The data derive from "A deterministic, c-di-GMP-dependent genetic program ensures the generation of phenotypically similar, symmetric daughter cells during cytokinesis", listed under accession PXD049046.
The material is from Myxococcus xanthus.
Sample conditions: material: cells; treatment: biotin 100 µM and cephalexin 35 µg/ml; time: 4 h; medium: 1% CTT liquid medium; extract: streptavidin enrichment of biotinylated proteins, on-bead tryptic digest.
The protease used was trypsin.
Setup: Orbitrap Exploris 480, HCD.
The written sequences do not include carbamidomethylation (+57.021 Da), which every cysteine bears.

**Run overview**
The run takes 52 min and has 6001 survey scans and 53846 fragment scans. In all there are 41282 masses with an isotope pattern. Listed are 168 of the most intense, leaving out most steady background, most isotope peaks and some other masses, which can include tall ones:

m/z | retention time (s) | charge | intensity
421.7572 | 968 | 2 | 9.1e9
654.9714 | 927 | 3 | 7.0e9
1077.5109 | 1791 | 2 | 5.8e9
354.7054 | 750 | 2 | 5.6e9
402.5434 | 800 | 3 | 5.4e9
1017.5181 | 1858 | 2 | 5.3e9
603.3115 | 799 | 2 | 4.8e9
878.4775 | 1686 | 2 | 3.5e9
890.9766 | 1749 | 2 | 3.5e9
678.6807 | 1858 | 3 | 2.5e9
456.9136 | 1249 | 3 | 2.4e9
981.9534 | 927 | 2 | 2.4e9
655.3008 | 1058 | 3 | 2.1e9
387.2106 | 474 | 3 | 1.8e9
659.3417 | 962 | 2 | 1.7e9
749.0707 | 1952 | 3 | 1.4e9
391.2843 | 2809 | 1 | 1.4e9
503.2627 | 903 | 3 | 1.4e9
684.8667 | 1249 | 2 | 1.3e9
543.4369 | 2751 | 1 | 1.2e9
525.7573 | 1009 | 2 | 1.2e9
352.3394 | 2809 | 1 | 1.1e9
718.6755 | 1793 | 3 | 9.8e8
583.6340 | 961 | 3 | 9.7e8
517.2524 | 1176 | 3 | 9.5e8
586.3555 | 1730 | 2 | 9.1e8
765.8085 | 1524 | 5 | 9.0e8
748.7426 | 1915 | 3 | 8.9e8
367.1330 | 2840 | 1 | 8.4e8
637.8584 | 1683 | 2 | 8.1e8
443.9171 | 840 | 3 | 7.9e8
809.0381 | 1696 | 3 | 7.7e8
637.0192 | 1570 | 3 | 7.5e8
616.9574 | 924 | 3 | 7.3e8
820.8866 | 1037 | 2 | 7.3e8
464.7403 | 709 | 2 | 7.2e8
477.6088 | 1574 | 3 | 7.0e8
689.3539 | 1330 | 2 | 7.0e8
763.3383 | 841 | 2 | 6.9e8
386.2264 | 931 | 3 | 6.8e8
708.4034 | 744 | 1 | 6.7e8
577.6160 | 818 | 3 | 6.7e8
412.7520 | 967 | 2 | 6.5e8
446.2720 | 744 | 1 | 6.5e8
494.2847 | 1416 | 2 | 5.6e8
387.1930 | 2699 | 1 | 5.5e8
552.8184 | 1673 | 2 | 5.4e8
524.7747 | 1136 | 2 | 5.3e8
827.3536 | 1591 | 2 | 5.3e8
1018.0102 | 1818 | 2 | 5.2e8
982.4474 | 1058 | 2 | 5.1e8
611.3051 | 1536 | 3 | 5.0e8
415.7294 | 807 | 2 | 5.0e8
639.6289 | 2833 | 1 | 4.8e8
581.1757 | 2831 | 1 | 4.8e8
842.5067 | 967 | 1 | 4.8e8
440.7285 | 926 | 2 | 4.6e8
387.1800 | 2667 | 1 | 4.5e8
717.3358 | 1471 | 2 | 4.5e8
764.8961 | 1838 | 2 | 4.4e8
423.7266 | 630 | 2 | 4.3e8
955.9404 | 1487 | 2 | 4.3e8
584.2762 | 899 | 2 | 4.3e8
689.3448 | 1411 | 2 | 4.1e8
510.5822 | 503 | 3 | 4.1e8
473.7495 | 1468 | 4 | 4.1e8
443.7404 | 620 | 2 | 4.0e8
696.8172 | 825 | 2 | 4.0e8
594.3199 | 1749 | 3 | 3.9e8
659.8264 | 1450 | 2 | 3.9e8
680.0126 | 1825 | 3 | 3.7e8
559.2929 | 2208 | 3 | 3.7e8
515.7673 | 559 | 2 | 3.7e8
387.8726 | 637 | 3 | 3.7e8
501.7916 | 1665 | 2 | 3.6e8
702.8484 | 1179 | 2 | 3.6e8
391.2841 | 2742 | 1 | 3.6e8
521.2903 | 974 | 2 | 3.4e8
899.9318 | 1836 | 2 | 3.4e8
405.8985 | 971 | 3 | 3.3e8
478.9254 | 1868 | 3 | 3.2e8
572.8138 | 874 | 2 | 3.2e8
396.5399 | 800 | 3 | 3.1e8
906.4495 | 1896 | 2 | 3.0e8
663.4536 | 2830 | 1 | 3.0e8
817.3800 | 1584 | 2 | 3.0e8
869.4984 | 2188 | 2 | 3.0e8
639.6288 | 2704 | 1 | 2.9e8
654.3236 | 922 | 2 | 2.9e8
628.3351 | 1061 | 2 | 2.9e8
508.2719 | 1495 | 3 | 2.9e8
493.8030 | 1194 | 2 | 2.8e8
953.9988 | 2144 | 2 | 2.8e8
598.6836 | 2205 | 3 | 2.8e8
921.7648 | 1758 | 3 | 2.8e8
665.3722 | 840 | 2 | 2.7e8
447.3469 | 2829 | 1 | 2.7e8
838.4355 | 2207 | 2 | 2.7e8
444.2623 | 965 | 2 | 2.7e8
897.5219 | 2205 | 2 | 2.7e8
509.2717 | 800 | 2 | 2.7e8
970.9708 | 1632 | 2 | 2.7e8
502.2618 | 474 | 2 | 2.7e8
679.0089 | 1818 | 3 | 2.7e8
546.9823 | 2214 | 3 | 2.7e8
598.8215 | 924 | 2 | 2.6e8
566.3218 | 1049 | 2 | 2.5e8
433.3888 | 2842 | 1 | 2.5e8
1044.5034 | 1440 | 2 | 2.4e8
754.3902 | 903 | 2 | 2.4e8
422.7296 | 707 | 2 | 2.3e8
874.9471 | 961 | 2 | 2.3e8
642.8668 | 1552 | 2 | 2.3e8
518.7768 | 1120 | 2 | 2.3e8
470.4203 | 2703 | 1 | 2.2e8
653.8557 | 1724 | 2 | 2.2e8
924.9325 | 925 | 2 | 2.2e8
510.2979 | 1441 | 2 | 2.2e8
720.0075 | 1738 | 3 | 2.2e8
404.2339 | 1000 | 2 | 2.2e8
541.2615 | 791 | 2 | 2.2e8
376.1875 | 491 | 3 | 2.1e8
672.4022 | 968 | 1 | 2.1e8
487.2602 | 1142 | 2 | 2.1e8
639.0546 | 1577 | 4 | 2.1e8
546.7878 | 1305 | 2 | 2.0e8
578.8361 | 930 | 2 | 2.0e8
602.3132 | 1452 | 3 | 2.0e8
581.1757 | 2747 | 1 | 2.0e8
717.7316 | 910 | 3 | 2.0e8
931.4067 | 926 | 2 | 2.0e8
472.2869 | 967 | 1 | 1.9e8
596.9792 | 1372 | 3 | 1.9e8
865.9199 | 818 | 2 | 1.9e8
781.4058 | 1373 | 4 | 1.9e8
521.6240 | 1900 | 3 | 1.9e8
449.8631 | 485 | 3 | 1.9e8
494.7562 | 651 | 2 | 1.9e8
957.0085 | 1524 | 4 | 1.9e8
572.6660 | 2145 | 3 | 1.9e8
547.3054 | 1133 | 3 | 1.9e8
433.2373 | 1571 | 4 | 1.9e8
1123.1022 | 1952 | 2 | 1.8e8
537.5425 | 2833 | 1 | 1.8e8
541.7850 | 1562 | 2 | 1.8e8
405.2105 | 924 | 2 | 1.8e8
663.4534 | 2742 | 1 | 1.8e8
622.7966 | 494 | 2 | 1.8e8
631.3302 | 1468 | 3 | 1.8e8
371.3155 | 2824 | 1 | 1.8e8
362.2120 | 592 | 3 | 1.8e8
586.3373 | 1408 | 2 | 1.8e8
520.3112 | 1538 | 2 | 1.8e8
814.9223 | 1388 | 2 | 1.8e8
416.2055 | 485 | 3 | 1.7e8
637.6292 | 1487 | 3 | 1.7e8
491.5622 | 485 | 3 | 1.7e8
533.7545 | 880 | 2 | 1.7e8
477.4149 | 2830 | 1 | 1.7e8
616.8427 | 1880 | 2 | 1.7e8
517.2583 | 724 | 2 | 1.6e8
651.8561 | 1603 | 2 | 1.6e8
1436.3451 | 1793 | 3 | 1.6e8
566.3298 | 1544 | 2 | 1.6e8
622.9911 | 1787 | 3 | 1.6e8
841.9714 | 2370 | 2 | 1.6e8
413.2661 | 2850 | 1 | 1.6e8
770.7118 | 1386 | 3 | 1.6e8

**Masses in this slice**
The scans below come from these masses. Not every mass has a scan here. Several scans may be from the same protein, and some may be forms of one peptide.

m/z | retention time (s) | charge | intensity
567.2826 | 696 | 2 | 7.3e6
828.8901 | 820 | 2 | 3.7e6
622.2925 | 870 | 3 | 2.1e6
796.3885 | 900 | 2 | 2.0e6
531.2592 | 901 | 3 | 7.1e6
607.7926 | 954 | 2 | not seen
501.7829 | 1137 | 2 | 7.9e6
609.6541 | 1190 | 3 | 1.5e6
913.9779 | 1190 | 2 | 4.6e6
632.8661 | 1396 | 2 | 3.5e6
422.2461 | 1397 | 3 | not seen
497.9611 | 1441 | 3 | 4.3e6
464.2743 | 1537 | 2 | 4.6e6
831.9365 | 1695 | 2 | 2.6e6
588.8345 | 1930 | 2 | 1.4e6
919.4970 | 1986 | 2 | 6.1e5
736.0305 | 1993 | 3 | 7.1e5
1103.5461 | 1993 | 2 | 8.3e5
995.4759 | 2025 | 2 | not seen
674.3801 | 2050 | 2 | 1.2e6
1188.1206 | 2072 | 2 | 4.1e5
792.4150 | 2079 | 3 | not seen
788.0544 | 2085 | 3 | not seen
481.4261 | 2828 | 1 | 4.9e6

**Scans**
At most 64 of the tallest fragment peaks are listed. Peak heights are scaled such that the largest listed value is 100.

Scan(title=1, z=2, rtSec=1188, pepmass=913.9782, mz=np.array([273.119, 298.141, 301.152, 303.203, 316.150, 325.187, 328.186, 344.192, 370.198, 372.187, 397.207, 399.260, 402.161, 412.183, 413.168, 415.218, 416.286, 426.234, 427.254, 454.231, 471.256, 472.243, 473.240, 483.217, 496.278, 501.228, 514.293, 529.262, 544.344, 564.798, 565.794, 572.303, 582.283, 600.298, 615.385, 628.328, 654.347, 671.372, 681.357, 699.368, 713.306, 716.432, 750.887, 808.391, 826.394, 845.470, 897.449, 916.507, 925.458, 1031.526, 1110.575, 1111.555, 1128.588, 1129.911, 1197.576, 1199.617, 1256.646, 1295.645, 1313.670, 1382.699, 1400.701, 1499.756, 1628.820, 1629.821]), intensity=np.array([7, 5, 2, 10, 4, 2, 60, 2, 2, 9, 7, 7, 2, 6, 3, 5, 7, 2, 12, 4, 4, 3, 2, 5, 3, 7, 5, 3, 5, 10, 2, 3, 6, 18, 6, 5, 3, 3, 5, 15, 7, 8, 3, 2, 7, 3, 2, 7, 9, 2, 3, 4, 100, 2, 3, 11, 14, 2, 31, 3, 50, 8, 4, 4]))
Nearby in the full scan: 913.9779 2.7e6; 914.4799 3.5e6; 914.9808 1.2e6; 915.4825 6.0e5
Peak labels: 303.203 is y3, 416.286 is y4, 544.344 is y5, 615.385 is y6, 716.432 is y7, 845.470 is y8, 916.507 is y9, 1031.526 is y10, 1128.588 is y11, 564.798 is y11^2, 1199.617 is y12, 1256.646 is y13, 1313.670 is y14, 1400.701 is y15, 1499.756 is y16, 1628.820 is y17, 328.186 is b3, 427.254 is b4, 514.293 is b5, 628.328 is b7, 699.368 is b8, 399.260 is y4-17, 1110.575 is y11-18, 1111.555 is y11-17, 1295.645 is y14-18, 1382.699 is y15-18, 496.278 is b5-18, 681.357 is b8-18, 671.372 is a8, 273.119 is int SGGA, 298.141 is int EVS-18, 301.152 is int TAQ, 316.150 is int EVS, 413.168 is int PDAE, 415.218 is int VEVS, 1629.821 is y17 isotope
Sequence: VVEVSGGAPDAETAQLVGK, 99%
Protein: Bifunctional metallophosphatase/5'-nucleotidase (HNV28_25090, A0A7Y4MTF3)

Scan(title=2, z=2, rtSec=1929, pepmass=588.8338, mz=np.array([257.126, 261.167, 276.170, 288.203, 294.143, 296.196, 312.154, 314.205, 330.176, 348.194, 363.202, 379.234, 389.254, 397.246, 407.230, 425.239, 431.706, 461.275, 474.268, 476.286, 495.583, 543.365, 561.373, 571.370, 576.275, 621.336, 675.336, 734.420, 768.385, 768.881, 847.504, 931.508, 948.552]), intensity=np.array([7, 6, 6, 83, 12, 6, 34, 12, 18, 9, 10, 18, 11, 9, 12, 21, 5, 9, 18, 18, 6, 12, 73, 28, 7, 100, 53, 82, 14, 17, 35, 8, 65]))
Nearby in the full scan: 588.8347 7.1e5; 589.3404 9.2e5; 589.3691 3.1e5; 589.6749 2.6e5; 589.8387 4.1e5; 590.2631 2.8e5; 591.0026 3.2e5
Peak labels: 288.203 is y2, 474.268 is y4, 621.336 is y5, 734.420 is y6, 847.504 is y7, 948.552 is y8, 312.154 is b3-18, 425.239 is b4-18
Sequence: EVTLLFADIR, 99%
Protein: Response regulator/adenylate cyclase (MXAN_7396, Q1CVS0)

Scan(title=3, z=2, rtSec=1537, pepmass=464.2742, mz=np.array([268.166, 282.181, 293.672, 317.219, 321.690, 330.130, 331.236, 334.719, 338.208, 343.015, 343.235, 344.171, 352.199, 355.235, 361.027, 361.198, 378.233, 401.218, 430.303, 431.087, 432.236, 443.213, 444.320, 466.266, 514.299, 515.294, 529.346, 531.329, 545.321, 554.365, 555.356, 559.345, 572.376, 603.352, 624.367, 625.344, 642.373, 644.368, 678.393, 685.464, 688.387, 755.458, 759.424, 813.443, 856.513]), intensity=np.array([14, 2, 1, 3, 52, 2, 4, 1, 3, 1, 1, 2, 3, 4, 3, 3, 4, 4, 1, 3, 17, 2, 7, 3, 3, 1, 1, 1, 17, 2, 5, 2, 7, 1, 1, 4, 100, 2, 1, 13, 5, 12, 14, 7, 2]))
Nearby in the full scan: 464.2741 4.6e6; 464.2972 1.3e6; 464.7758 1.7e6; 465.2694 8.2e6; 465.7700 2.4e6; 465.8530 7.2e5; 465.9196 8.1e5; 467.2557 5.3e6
Peak labels: 361.198 is y2, 432.236 is y3, 545.321 is y4, 642.373 is y5, 321.690 is y5^2, 755.458 is y6, 378.233 is y6^2, 856.513 is y7, 344.171 is y2-17, 625.344 is y5-17, 268.166 is b3-18, 282.181 is int PLA
Sequence: ATLPLAWR, 99%
Protein: Aldehyde dehydrogenase (MXAN_6986, Q1CWX3)
Further peaks fit a co-eluting peptide: GLAEEILGK, charge 2, m/z 465.27; its peaks: 317.219 is y3, 430.303 is y4, 559.345 is y5, 688.387 is y6, 759.424 is y7

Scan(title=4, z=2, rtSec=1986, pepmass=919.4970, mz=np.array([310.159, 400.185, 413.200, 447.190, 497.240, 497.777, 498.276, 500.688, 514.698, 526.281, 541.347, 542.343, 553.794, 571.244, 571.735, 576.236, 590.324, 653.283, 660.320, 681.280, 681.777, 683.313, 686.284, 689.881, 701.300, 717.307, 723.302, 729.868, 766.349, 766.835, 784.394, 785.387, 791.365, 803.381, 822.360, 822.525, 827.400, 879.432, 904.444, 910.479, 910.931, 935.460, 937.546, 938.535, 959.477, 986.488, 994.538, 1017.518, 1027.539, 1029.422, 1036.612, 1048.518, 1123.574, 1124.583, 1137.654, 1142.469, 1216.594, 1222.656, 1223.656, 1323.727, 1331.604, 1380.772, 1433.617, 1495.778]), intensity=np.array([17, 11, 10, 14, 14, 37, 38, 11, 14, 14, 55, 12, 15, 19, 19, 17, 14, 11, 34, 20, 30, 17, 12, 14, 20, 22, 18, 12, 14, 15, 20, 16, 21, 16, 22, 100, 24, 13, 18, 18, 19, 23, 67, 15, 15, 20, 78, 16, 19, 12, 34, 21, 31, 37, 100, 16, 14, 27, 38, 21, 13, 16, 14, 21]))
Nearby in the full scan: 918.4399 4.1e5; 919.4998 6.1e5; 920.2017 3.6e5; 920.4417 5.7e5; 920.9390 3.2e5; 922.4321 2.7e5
Peak labels: 541.347 is y5, 822.525 is y8, 937.546 is y9, 1036.612 is y10, 1137.654 is y11, 1323.727 is y12, 1380.772 is y13, 1495.778 is y14, 497.240 is b6-18, 683.313 is b7-18, 910.479 is prec-18^2, 413.200 is int TVDP
Sequence: TLGADGWTVDPLAPVVAR, 90%
Protein: Uncharacterized protein (MXAN_5061, Q1D2A8)

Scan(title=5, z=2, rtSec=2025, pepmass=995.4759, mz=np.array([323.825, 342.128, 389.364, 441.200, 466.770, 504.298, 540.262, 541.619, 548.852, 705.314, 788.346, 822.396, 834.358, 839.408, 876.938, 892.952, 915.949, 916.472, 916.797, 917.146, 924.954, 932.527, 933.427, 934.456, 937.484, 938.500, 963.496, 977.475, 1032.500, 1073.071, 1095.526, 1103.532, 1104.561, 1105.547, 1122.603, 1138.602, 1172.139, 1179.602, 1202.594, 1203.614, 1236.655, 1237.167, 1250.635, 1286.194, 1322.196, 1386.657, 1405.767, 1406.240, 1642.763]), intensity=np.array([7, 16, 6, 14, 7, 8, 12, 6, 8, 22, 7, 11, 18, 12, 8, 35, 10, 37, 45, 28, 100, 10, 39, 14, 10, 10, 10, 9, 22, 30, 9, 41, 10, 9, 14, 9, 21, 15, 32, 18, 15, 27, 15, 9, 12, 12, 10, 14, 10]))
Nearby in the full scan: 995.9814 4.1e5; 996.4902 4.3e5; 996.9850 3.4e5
Peak labels: 705.314 is y7, 834.358 is y8, 933.427 is y9, 1032.500 is y10, 1103.532 is y11, 1202.594 is y12, 788.346 is b7, 342.128 is int PED, 441.200 is int PEDV, 540.262 is int PEDVV
Sequence: EAFPEDVVAVVEGGAEESR, 90%
Protein: Aldehyde dehydrogenase (MXAN_6986, Q1CWX3)

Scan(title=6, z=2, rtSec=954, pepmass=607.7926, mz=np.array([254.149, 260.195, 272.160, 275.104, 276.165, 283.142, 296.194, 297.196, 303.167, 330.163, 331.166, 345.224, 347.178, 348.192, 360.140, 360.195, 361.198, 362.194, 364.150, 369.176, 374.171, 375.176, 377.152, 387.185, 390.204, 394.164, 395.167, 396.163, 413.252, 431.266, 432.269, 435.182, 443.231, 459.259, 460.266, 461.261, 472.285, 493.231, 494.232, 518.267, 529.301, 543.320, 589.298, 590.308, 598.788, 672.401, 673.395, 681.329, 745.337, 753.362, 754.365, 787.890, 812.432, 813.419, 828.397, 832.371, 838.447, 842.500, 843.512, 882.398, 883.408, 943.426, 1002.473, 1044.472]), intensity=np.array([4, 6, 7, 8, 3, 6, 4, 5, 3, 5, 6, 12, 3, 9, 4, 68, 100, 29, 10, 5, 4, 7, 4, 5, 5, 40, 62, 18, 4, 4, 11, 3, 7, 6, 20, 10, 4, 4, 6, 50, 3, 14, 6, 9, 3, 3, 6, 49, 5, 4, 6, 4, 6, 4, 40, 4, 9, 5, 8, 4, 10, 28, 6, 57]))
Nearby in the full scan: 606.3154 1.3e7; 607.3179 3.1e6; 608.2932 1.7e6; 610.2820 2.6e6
Peak labels: 276.165 is y2, 518.267 is y5, 681.329 is y6, 828.397 is y7, 943.426 is y8, 1044.472 is y9, 272.160 is b3, 387.185 is b4, 443.231 is y4-18, 254.149 is b3-18, 369.176 is b4-18, 598.788 is prec-18^2, 364.150 is int TDF
Sequence: AVTDFYGANTR, 99%
Protein: Aldehyde dehydrogenase (MXAN_6986, Q1CWX3)

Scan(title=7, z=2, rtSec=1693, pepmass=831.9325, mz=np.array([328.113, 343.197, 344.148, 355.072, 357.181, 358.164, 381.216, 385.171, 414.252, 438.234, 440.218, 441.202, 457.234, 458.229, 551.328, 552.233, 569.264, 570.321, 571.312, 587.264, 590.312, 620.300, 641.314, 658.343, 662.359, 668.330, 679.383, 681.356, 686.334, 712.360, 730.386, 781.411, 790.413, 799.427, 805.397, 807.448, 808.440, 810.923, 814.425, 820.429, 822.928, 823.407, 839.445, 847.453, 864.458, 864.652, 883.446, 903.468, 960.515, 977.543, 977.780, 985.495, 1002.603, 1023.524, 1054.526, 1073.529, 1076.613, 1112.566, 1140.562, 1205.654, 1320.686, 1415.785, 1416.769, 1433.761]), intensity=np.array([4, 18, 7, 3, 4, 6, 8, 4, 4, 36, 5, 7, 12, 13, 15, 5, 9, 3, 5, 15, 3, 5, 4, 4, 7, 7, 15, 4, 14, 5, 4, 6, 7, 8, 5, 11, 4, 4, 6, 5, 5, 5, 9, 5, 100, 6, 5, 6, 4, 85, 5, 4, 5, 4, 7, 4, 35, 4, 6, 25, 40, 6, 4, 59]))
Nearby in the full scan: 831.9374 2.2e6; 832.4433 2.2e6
Peak labels: 381.216 is y3, 438.234 is y4, 551.328 is y5, 679.383 is y6, 807.448 is y7, 864.458 is y8, 977.543 is y9, 1076.613 is y10, 1205.654 is y11, 1320.686 is y12, 1433.761 is y13, 781.411 is y14^2, 343.197 is b3, 458.229 is b4, 587.264 is b5, 686.334 is b6, 799.427 is b7, 1112.566 is b10, 662.359 is y6-17, 790.413 is y7-17, 960.515 is y9-17, 440.218 is b4-18, 441.202 is b4-17, 569.264 is b5-18, 668.330 is b6-18, 658.343 is a6, 822.928 is prec-18^2, 344.148 is int DEV, 358.164 is int LDE, 457.234 is int LDEV
Sequence: TQLDEVLGQQIGFSK, 90%
Protein: Bifunctional metallophosphatase/5'-nucleotidase (HNV28_25090, A0A7Y4MTF3)

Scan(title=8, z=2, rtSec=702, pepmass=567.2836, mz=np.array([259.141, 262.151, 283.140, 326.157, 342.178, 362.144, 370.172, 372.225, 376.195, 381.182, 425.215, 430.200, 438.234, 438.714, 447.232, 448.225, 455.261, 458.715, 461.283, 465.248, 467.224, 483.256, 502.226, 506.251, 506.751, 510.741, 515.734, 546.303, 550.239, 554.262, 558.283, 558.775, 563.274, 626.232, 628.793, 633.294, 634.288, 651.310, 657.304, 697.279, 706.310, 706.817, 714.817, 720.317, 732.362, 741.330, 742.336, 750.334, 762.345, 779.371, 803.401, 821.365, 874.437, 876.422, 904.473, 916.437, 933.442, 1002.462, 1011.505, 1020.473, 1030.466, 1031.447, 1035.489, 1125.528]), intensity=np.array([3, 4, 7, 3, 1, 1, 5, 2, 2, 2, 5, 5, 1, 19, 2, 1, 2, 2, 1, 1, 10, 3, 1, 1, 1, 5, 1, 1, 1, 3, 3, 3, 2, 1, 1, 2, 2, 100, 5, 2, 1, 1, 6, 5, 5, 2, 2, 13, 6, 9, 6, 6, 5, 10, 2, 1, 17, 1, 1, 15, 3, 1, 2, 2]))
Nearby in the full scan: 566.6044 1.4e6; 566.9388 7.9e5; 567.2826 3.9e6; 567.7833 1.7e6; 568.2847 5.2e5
Peak labels: 262.151 is y2, 425.215 is y3, 554.262 is y4, 651.310 is y5, 326.157 is y5^2, 779.371 is y6, 876.422 is y7, 438.714 is y7^2, 933.442 is y8, 467.224 is y8^2, 1020.473 is y9, 510.741 is y9^2, 483.256 is b5, 633.294 is y5-18, 634.288 is y5-17, 762.345 is y6-17, 381.182 is y6-18^2, 430.200 is y7-17^2, 458.715 is y8-17^2, 1002.462 is y9-18, 502.226 is y9-17^2, 465.248 is b5-18, 455.261 is a5, 558.283 is prec-18^2, 558.775 is prec-17^2, 283.140 is int GPQ, 370.172 is int SGPQ
Sequence: LSGPQPEYSR, 99%
Protein: Energy transducer TonB (BHS09_07155, A0AAE6FX81)

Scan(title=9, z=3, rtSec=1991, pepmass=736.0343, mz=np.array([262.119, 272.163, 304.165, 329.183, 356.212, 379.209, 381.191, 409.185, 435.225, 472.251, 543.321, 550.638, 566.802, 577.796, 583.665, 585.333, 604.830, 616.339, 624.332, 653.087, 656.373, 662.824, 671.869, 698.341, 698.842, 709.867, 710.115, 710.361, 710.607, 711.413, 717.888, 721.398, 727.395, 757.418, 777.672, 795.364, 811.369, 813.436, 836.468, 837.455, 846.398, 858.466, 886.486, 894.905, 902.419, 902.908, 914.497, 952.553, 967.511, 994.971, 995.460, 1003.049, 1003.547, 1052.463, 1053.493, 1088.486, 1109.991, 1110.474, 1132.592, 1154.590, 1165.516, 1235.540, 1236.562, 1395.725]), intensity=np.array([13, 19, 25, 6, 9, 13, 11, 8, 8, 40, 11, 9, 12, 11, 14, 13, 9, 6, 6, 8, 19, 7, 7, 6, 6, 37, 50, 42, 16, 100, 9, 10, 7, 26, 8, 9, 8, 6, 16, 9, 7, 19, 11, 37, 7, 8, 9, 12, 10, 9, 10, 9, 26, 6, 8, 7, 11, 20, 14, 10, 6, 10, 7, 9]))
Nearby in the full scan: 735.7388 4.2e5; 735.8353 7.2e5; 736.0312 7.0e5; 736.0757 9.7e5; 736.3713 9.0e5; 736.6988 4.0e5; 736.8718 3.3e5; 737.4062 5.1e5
Peak labels: 472.251 is y4, 585.333 is y5, 656.373 is y6, 757.418 is y7, 379.209 is y7^2, 858.466 is y8, 1235.540 is b12, 1154.590 is y11-17
Sequence: ADGLEVTGYEEALTTAIPEAR, 90%
Protein: Bifunctional metallophosphatase/5'-nucleotidase (HNV28_25090, A0A7Y4MTF3)

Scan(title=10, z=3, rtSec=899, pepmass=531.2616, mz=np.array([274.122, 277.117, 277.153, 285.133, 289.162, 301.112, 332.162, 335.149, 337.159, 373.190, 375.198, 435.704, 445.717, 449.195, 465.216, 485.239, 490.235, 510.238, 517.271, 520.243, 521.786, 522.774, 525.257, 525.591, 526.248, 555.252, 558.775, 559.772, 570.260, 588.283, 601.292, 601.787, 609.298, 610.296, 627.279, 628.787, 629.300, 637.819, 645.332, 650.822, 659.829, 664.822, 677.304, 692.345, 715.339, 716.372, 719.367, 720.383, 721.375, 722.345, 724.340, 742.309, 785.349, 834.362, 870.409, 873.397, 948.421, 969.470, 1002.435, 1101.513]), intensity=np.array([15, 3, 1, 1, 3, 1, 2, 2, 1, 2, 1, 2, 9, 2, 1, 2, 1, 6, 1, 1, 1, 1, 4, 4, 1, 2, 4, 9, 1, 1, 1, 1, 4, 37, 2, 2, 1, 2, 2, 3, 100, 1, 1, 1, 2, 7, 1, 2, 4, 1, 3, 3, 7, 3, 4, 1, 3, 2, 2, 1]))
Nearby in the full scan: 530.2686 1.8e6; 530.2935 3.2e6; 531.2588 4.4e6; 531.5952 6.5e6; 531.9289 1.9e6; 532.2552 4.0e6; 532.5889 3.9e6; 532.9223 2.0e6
Peak labels: 335.149 is y2, 449.195 is y3, 677.304 is y5, 445.717 is y7^2, 510.238 is y8^2, 559.772 is y9^2, 610.296 is y10^2, 659.829 is y11^2, 716.372 is y12^2, 274.122 is b2, 373.190 is b3, 873.397 is y7-17, 1002.435 is y8-17, 1101.513 is y9-17, 601.292 is y10-18^2, 601.787 is y10-17^2, 650.822 is y11-18^2, 525.257 is prec-18^3, 525.591 is prec-17^3
Sequence: CIVTVEGRVENCR, 99%
Protein: Energy transducer TonB (BHS09_07155, A0AAE6FX81)
Further peaks fit a co-eluting peptide: FETTFVKDHDEAR, charge 3, m/z 532.25; its peaks: 277.117 is b2, 375.198 is y3, 742.309 is y6, 870.409 is y7, 969.470 is y8

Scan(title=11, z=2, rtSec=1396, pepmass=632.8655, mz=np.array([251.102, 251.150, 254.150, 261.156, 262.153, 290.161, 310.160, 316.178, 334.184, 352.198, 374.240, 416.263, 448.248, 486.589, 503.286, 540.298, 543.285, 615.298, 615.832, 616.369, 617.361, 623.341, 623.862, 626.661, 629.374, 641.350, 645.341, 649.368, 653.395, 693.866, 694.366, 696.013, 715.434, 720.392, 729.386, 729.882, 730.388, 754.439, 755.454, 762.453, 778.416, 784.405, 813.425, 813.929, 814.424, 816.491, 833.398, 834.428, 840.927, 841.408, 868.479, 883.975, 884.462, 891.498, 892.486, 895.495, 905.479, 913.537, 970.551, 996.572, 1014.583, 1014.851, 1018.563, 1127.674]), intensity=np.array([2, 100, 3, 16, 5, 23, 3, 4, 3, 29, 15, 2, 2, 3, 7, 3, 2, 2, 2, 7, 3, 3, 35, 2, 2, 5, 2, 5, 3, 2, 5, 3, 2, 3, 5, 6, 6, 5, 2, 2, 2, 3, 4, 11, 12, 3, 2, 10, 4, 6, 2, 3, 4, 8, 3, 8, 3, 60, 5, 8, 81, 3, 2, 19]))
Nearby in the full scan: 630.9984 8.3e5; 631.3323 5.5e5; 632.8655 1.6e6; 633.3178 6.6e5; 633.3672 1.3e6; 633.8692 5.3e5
Peak labels: 261.156 is y3, 374.240 is y4, 503.286 is y5, 616.369 is y6, 715.434 is y7, 816.491 is y8, 913.537 is y9, 1014.583 is y10, 1127.674 is y11, 251.150 is b2, 352.198 is b3, 649.368 is b6, 762.453 is b7, 891.498 is b8, 996.572 is y10-18, 334.184 is b3-18, 316.178 is b6-18^2, 623.862 is prec-18^2
Sequence: HLTPTVLELGGK, 99%
Protein: Aldehyde dehydrogenase (MXAN_6986, Q1CWX3)

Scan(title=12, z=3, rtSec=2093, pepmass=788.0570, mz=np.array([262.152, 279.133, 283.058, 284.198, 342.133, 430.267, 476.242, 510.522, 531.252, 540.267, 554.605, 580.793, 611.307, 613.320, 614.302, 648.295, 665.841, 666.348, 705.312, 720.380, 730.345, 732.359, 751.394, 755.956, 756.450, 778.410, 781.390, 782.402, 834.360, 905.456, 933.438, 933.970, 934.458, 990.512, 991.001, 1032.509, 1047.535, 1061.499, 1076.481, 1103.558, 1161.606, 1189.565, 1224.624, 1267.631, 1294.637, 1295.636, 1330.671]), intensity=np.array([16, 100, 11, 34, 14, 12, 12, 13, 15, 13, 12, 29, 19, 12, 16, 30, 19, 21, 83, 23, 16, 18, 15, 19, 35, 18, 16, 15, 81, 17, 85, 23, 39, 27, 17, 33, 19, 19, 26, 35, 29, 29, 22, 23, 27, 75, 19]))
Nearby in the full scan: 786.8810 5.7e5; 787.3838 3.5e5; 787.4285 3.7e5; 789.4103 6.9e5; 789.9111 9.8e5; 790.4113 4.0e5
Against scan 5, the neutral mass is about 372.21 Da heavier. Shared peaks include that scan's y7, y8, y9 and y10.
Peak labels: 262.152 is y2, 648.295 is y6, 705.312 is y7, 834.360 is y8, 933.438 is y9, 1032.509 is y10, 720.380 is b6, 1061.499 is b9, 531.252 is b9^2, 580.793 is b10^2, 1330.671 is b12, 665.841 is b12^2, 342.133 is int PED, 540.267 is int PEDVV, 611.307 is int PEDVVA, 666.348 is b12^2 isotope
Sequence: MLKEAFPEDVVAVVEGGAEESR, 90%
Protein: Aldehyde dehydrogenase (MXAN_6986, Q1CWX3)

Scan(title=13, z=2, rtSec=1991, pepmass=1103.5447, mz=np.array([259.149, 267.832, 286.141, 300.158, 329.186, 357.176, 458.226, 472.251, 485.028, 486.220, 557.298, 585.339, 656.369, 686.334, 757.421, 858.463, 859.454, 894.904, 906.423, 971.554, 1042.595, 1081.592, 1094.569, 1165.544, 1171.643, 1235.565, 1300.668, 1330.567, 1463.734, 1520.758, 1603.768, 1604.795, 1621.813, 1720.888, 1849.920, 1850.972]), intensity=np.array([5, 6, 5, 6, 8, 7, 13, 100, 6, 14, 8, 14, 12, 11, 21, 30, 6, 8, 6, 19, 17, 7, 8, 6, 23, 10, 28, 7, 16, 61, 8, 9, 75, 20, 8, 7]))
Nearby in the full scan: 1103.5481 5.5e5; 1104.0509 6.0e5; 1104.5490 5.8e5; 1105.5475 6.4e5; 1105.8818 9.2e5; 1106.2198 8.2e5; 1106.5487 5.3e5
Same neutral mass as scan 9, at another charge and at about the same time. Shared peaks include that scan's b12, y4, y5, y6, y7 and y8.
Peak labels: 472.251 is y4, 585.339 is y5, 656.369 is y6, 757.421 is y7, 858.463 is y8, 971.554 is y9, 1042.595 is y10, 1171.643 is y11, 1300.668 is y12, 1463.734 is y13, 1520.758 is y14, 1621.813 is y15, 1720.888 is y16, 1849.920 is y17, 357.176 is b4, 486.220 is b5, 686.334 is b7, 906.423 is b9, 1235.565 is b12, 1604.795 is y15-17, 1603.768 is b16-18, 458.226 is a5, 286.141 is int DGL, 300.158 is int GLE
Sequence: ADGLEVTGYEEALTTAIPEAR, 99%
Protein: Bifunctional metallophosphatase/5'-nucleotidase (HNV28_25090, A0A7Y4MTF3)

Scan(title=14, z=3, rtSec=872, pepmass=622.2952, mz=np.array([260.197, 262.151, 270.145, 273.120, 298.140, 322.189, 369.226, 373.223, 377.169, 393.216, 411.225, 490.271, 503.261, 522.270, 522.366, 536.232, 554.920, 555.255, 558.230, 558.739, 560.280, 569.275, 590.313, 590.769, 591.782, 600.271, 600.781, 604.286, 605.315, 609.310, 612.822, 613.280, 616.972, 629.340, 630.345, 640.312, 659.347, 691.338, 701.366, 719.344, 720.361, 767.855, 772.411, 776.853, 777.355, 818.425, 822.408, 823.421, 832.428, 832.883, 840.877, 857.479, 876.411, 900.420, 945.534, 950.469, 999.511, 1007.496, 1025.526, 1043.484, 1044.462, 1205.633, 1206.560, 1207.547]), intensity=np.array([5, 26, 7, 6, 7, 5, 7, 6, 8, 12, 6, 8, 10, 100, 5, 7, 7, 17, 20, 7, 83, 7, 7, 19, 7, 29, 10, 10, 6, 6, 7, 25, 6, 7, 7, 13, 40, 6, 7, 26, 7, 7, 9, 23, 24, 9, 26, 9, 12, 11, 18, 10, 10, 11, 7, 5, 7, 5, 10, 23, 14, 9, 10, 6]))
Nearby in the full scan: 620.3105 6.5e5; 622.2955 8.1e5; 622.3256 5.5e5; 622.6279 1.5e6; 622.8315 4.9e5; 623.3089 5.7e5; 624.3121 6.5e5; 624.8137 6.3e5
Peak labels: 262.151 is y2, 719.344 is y6, 555.255 is y10^2, 590.769 is y11^2, 640.312 is y12^2, 776.853 is y15^2, 840.877 is y16^2, 876.411 is y17^2, 273.120 is y5-18^2, 767.855 is y15-18^2, 777.355 is y15^2 isotope
Sequence: LAQDGTVAFGGERDADSR, 90%
Protein: Aldehyde dehydrogenase (MXAN_6986, Q1CWX3)

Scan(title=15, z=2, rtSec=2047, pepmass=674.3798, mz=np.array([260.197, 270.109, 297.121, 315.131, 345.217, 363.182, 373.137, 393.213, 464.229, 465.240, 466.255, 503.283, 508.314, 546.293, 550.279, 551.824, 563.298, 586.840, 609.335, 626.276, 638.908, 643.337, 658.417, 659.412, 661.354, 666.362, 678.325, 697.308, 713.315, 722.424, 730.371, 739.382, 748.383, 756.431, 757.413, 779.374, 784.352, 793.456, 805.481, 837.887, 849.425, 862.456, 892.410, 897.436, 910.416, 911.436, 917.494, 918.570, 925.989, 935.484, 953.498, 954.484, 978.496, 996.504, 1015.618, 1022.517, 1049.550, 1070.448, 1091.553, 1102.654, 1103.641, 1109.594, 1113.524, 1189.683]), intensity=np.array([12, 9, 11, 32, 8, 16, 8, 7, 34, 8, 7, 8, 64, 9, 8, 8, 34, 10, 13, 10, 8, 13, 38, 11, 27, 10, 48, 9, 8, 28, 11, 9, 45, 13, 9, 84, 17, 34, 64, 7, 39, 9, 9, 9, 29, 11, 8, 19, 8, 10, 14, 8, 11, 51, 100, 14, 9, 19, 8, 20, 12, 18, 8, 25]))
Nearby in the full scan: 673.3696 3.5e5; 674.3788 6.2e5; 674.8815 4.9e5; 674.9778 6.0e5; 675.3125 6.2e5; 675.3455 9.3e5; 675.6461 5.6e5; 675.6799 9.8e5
Peak labels: 260.197 is y2, 658.417 is y6, 805.481 is y7, 918.570 is y8, 1015.618 is y9, 508.314 is y9^2, 1102.654 is y10, 551.824 is y10^2, 1189.683 is y11, 315.131 is b4-18
Sequence: SASSPLFGDLLLK, 99%
Protein: Response regulator/adenylate cyclase (MXAN_7396, Q1CVS0)
Further peaks fit a co-eluting peptide: STVLHALACCMTDVTGMR, charge 3, m/z 674.98; its peaks: 363.182 is y3, 464.229 is y4, 563.298 is y5, 609.335 is b6, 678.325 is y6, 722.424 is b7, 779.374 is y7, 793.456 is b8, 910.416 is y8, 1070.448 is y9, 1113.524 is b10

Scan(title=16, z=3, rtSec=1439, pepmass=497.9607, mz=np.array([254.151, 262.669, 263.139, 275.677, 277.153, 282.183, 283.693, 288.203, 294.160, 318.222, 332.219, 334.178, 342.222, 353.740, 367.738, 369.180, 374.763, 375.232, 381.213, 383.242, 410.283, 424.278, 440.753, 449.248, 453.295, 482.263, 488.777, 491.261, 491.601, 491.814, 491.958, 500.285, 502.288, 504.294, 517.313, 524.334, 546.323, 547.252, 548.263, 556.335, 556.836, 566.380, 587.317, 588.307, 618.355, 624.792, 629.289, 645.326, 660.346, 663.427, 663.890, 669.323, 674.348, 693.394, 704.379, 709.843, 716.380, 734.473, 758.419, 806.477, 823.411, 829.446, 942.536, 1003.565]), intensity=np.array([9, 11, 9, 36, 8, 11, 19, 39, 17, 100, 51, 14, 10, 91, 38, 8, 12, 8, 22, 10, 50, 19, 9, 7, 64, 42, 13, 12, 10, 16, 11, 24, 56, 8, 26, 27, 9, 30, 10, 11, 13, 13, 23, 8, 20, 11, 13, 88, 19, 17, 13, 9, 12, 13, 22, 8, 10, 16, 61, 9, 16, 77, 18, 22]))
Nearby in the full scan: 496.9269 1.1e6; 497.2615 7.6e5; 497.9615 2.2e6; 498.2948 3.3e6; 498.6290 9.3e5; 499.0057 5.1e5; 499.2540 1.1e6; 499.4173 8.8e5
Peak labels: 381.213 is y3, 482.263 is y4, 645.326 is y5, 758.419 is y6, 829.446 is y7, 942.536 is y8, 453.295 is b4, 275.677 is b5^2, 663.427 is b6, 332.219 is b6^2, 734.473 is b7, 367.738 is b7^2, 424.278 is b8^2, 556.335 is b10^2, 491.958 is prec-18^3, 282.183 is int PLA, 556.836 is b10^2 isotope
Sequence: ARPKPLALYTFSK, 99%
Protein: Aldehyde dehydrogenase (MXAN_6986, Q1CWX3)

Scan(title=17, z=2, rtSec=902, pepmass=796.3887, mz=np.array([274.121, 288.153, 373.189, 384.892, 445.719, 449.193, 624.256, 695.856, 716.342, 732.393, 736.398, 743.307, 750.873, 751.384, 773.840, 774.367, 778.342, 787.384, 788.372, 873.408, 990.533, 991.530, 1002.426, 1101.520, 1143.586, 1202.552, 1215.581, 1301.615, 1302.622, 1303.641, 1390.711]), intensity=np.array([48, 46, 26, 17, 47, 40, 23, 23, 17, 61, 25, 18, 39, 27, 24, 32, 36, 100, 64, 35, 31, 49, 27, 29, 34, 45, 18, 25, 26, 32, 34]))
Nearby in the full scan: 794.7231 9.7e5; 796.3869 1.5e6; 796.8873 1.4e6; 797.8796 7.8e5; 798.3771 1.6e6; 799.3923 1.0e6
The same neutral mass as scan 10, in a different charge state and at about the same time. The peaks in common include scan 10's b2, b3, y3 and y7^2.
Peak labels: 449.193 is y3, 445.719 is y7^2, 274.121 is b2, 373.189 is b3, 1143.586 is b10, 873.408 is y7-17, 1002.426 is y8-17, 1101.520 is y9-17, 1202.552 is y10-17, 1301.615 is y11-17, 787.384 is prec-18^2, 1302.622 is y11-17 isotope
Sequence: CIVTVEGRVENCR, 90%
Protein: Energy transducer TonB (BHS09_07155, A0AAE6FX81)

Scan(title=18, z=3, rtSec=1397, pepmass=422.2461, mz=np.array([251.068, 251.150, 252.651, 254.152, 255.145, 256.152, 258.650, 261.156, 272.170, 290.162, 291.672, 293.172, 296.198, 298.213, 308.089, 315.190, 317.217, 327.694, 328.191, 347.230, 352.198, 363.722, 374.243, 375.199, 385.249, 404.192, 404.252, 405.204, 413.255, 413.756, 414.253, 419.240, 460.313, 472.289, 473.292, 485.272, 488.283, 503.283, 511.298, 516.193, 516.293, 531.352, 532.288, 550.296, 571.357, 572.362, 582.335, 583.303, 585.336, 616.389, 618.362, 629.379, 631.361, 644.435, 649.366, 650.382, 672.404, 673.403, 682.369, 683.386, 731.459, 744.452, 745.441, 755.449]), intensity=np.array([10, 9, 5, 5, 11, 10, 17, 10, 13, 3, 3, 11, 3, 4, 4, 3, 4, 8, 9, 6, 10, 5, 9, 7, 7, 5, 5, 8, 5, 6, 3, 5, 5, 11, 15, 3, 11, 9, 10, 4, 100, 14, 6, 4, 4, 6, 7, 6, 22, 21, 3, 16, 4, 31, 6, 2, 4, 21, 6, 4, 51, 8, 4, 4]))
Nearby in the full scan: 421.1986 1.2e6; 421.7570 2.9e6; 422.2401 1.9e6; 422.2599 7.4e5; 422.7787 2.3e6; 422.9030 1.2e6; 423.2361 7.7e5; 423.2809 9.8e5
The same neutral mass as scan 11, in a different charge state and at about the same time. Shared peaks include that scan's b2, b3, b6, y3, y4 and y5.
Peak labels: 261.156 is y3, 374.243 is y4, 503.283 is y5, 251.150 is b2, 352.198 is b3, 550.296 is b5, 649.366 is b6, 485.272 is y5-18, 532.288 is b5-18, 631.361 is b6-18
Sequence: HLTPTVLELGGK, 90%
Protein: Aldehyde dehydrogenase (MXAN_6986, Q1CWX3)

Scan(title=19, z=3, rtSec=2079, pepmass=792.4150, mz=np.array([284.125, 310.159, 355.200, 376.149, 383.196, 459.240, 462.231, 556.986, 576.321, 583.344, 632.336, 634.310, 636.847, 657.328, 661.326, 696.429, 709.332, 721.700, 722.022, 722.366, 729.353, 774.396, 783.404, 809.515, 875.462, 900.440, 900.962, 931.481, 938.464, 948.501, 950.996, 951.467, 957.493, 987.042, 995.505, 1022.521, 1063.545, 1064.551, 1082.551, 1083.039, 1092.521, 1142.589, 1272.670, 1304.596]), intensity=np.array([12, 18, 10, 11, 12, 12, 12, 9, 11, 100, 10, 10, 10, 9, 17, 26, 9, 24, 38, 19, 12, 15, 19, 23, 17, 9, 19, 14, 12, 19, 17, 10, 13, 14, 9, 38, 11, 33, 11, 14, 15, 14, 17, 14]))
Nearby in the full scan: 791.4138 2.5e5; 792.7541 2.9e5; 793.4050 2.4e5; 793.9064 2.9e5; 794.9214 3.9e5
Peak labels: 583.344 is y5, 696.429 is y6, 809.515 is y7, 957.493 is y17^2, 462.231 is b4, 1092.521 is b10, 1304.596 is b12, 948.501 is y17-18^2, 284.125 is int APD, 376.149 is int PDY
Sequence: YLNAGQTCIAPDYVLIPPELK, 90%
Protein: Aldehyde dehydrogenase (MXAN_6986, Q1CWX3)

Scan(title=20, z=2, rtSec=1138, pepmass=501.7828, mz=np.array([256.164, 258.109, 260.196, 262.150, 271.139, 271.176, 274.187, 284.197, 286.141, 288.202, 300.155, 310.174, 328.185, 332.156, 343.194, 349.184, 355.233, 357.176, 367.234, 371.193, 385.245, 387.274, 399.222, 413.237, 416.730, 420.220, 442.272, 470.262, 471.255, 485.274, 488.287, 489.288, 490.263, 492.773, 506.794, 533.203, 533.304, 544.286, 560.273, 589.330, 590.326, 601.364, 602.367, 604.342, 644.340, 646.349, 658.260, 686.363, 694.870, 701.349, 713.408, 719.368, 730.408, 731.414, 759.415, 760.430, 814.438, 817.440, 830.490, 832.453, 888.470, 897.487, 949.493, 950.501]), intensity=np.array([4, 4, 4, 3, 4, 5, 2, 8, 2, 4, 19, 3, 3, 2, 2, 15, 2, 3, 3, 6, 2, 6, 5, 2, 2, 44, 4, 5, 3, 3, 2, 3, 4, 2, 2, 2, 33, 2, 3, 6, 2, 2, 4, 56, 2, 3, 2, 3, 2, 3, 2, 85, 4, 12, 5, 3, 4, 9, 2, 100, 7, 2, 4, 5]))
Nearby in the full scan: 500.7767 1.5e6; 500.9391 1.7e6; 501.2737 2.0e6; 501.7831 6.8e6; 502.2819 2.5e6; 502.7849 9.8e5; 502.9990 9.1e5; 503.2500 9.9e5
Peak labels: 262.150 is y2, 349.184 is y3, 420.220 is y4, 533.304 is y5, 604.342 is y6, 719.368 is y7, 832.453 is y8, 416.730 is y8^2, 284.197 is b3, 399.222 is b4, 470.262 is b5, 332.156 is y3-17, 814.438 is y8-18, 492.773 is prec-18^2, 256.164 is int ALA, 300.155 is int LDA, 328.185 is int VLD, 371.193 is int DALA, 413.237 is int LDAL
Sequence: AVLDALASSR, 99%
Protein: Energy transducer TonB (BHS09_07155, A0AAE6FX81)

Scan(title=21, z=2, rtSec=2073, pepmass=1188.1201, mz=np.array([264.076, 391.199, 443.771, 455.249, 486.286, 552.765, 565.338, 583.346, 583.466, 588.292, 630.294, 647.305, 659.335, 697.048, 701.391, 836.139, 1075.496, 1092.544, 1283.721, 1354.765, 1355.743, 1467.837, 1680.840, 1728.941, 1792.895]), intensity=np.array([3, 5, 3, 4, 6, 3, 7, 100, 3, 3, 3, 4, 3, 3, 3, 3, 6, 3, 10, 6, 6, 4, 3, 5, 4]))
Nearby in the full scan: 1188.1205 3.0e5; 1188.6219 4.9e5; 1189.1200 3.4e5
Peak labels: 486.286 is y4, 583.346 is y5, 1283.721 is y11, 1354.765 is y12, 1467.837 is y13, 1728.941 is y15, 391.199 is b3, 647.305 is b6, 1792.895 is b16, 565.338 is y5-18, 630.294 is b6-17, 1075.496 is b10-17, 701.391 is int PDYVLI
Sequence: YLNAGQTCIAPDYVLIPPELK, 90%
Protein: Aldehyde dehydrogenase (MXAN_6986, Q1CWX3)

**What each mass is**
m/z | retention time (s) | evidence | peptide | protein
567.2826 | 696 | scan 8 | LSGPQPEYSR | Energy transducer TonB (A0AAE6FX81)
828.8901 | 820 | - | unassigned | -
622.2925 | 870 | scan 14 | LAQDGTVAFGGERDADSR | Aldehyde dehydrogenase (Q1CWX3)
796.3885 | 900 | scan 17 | CIVTVEGRVENCR | Energy transducer TonB (A0AAE6FX81)
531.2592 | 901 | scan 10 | CIVTVEGRVENCR | Energy transducer TonB (A0AAE6FX81)
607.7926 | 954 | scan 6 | AVTDFYGANTR | Aldehyde dehydrogenase (Q1CWX3)
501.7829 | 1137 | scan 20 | AVLDALASSR | Energy transducer TonB (A0AAE6FX81)
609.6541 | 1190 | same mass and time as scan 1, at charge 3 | VVEVSGGAPDAETAQLVGK | Bifunctional metallophosphatase/5'-nucleotidase (A0A7Y4MTF3)
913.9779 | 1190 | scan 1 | VVEVSGGAPDAETAQLVGK | Bifunctional metallophosphatase/5'-nucleotidase (A0A7Y4MTF3)
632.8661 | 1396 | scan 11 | HLTPTVLELGGK | Aldehyde dehydrogenase (Q1CWX3)
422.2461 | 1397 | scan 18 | HLTPTVLELGGK | Aldehyde dehydrogenase (Q1CWX3)
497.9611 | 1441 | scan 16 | ARPKPLALYTFSK | Aldehyde dehydrogenase (Q1CWX3)
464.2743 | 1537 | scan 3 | ATLPLAWR | Aldehyde dehydrogenase (Q1CWX3)
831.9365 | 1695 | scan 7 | TQLDEVLGQQIGFSK | Bifunctional metallophosphatase/5'-nucleotidase (A0A7Y4MTF3)
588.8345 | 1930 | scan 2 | EVTLLFADIR | Response regulator/adenylate cyclase (Q1CVS0)
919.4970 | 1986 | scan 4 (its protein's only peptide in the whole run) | TLGADGWTVDPLAPVVAR | Uncharacterized protein (Q1D2A8) (rests on one peptide)
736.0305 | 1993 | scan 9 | ADGLEVTGYEEALTTAIPEAR | Bifunctional metallophosphatase/5'-nucleotidase (A0A7Y4MTF3)
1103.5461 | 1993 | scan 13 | ADGLEVTGYEEALTTAIPEAR | Bifunctional metallophosphatase/5'-nucleotidase (A0A7Y4MTF3)
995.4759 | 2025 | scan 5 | EAFPEDVVAVVEGGAEESR | Aldehyde dehydrogenase (Q1CWX3)
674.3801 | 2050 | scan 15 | SASSPLFGDLLLK | Response regulator/adenylate cyclase (Q1CVS0)
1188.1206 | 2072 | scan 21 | YLNAGQTCIAPDYVLIPPELK | Aldehyde dehydrogenase (Q1CWX3)
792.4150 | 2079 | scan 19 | YLNAGQTCIAPDYVLIPPELK | Aldehyde dehydrogenase (Q1CWX3)
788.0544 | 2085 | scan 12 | MLKEAFPEDVVAVVEGGAEESR | Aldehyde dehydrogenase (Q1CWX3)
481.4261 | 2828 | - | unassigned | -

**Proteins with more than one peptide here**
- Scans 1, 7, 9 and 13: 3 peptides of Bifunctional metallophosphatase/5'-nucleotidase (HNV28_25090, A0A7Y4MTF3). These scans cover residues 214-234, 319-337 and 340-354 of its 513 residues.
- Scans 2 and 15: 2 peptides of Response regulator/adenylate cyclase (MXAN_7396, Q1CVS0). These scans cover residues 13-25 and 309-318 of its 497 residues.
- Scans 3, 5, 6, 11, 12, 14, 16, 18, 19 and 21: 8 peptides of Aldehyde dehydrogenase (MXAN_6986, Q1CWX3). These scans cover residues 32-39, 166-187, 216-227, 250-270, 280-290, 310-327 and 370-382 of its 468 residues.
- Scans 8, 10, 17 and 20: 3 peptides of Energy transducer TonB (BHS09_07155, A0AAE6FX81). These scans cover residues 169-178, 193-205 and 216-225 of its 250 residues.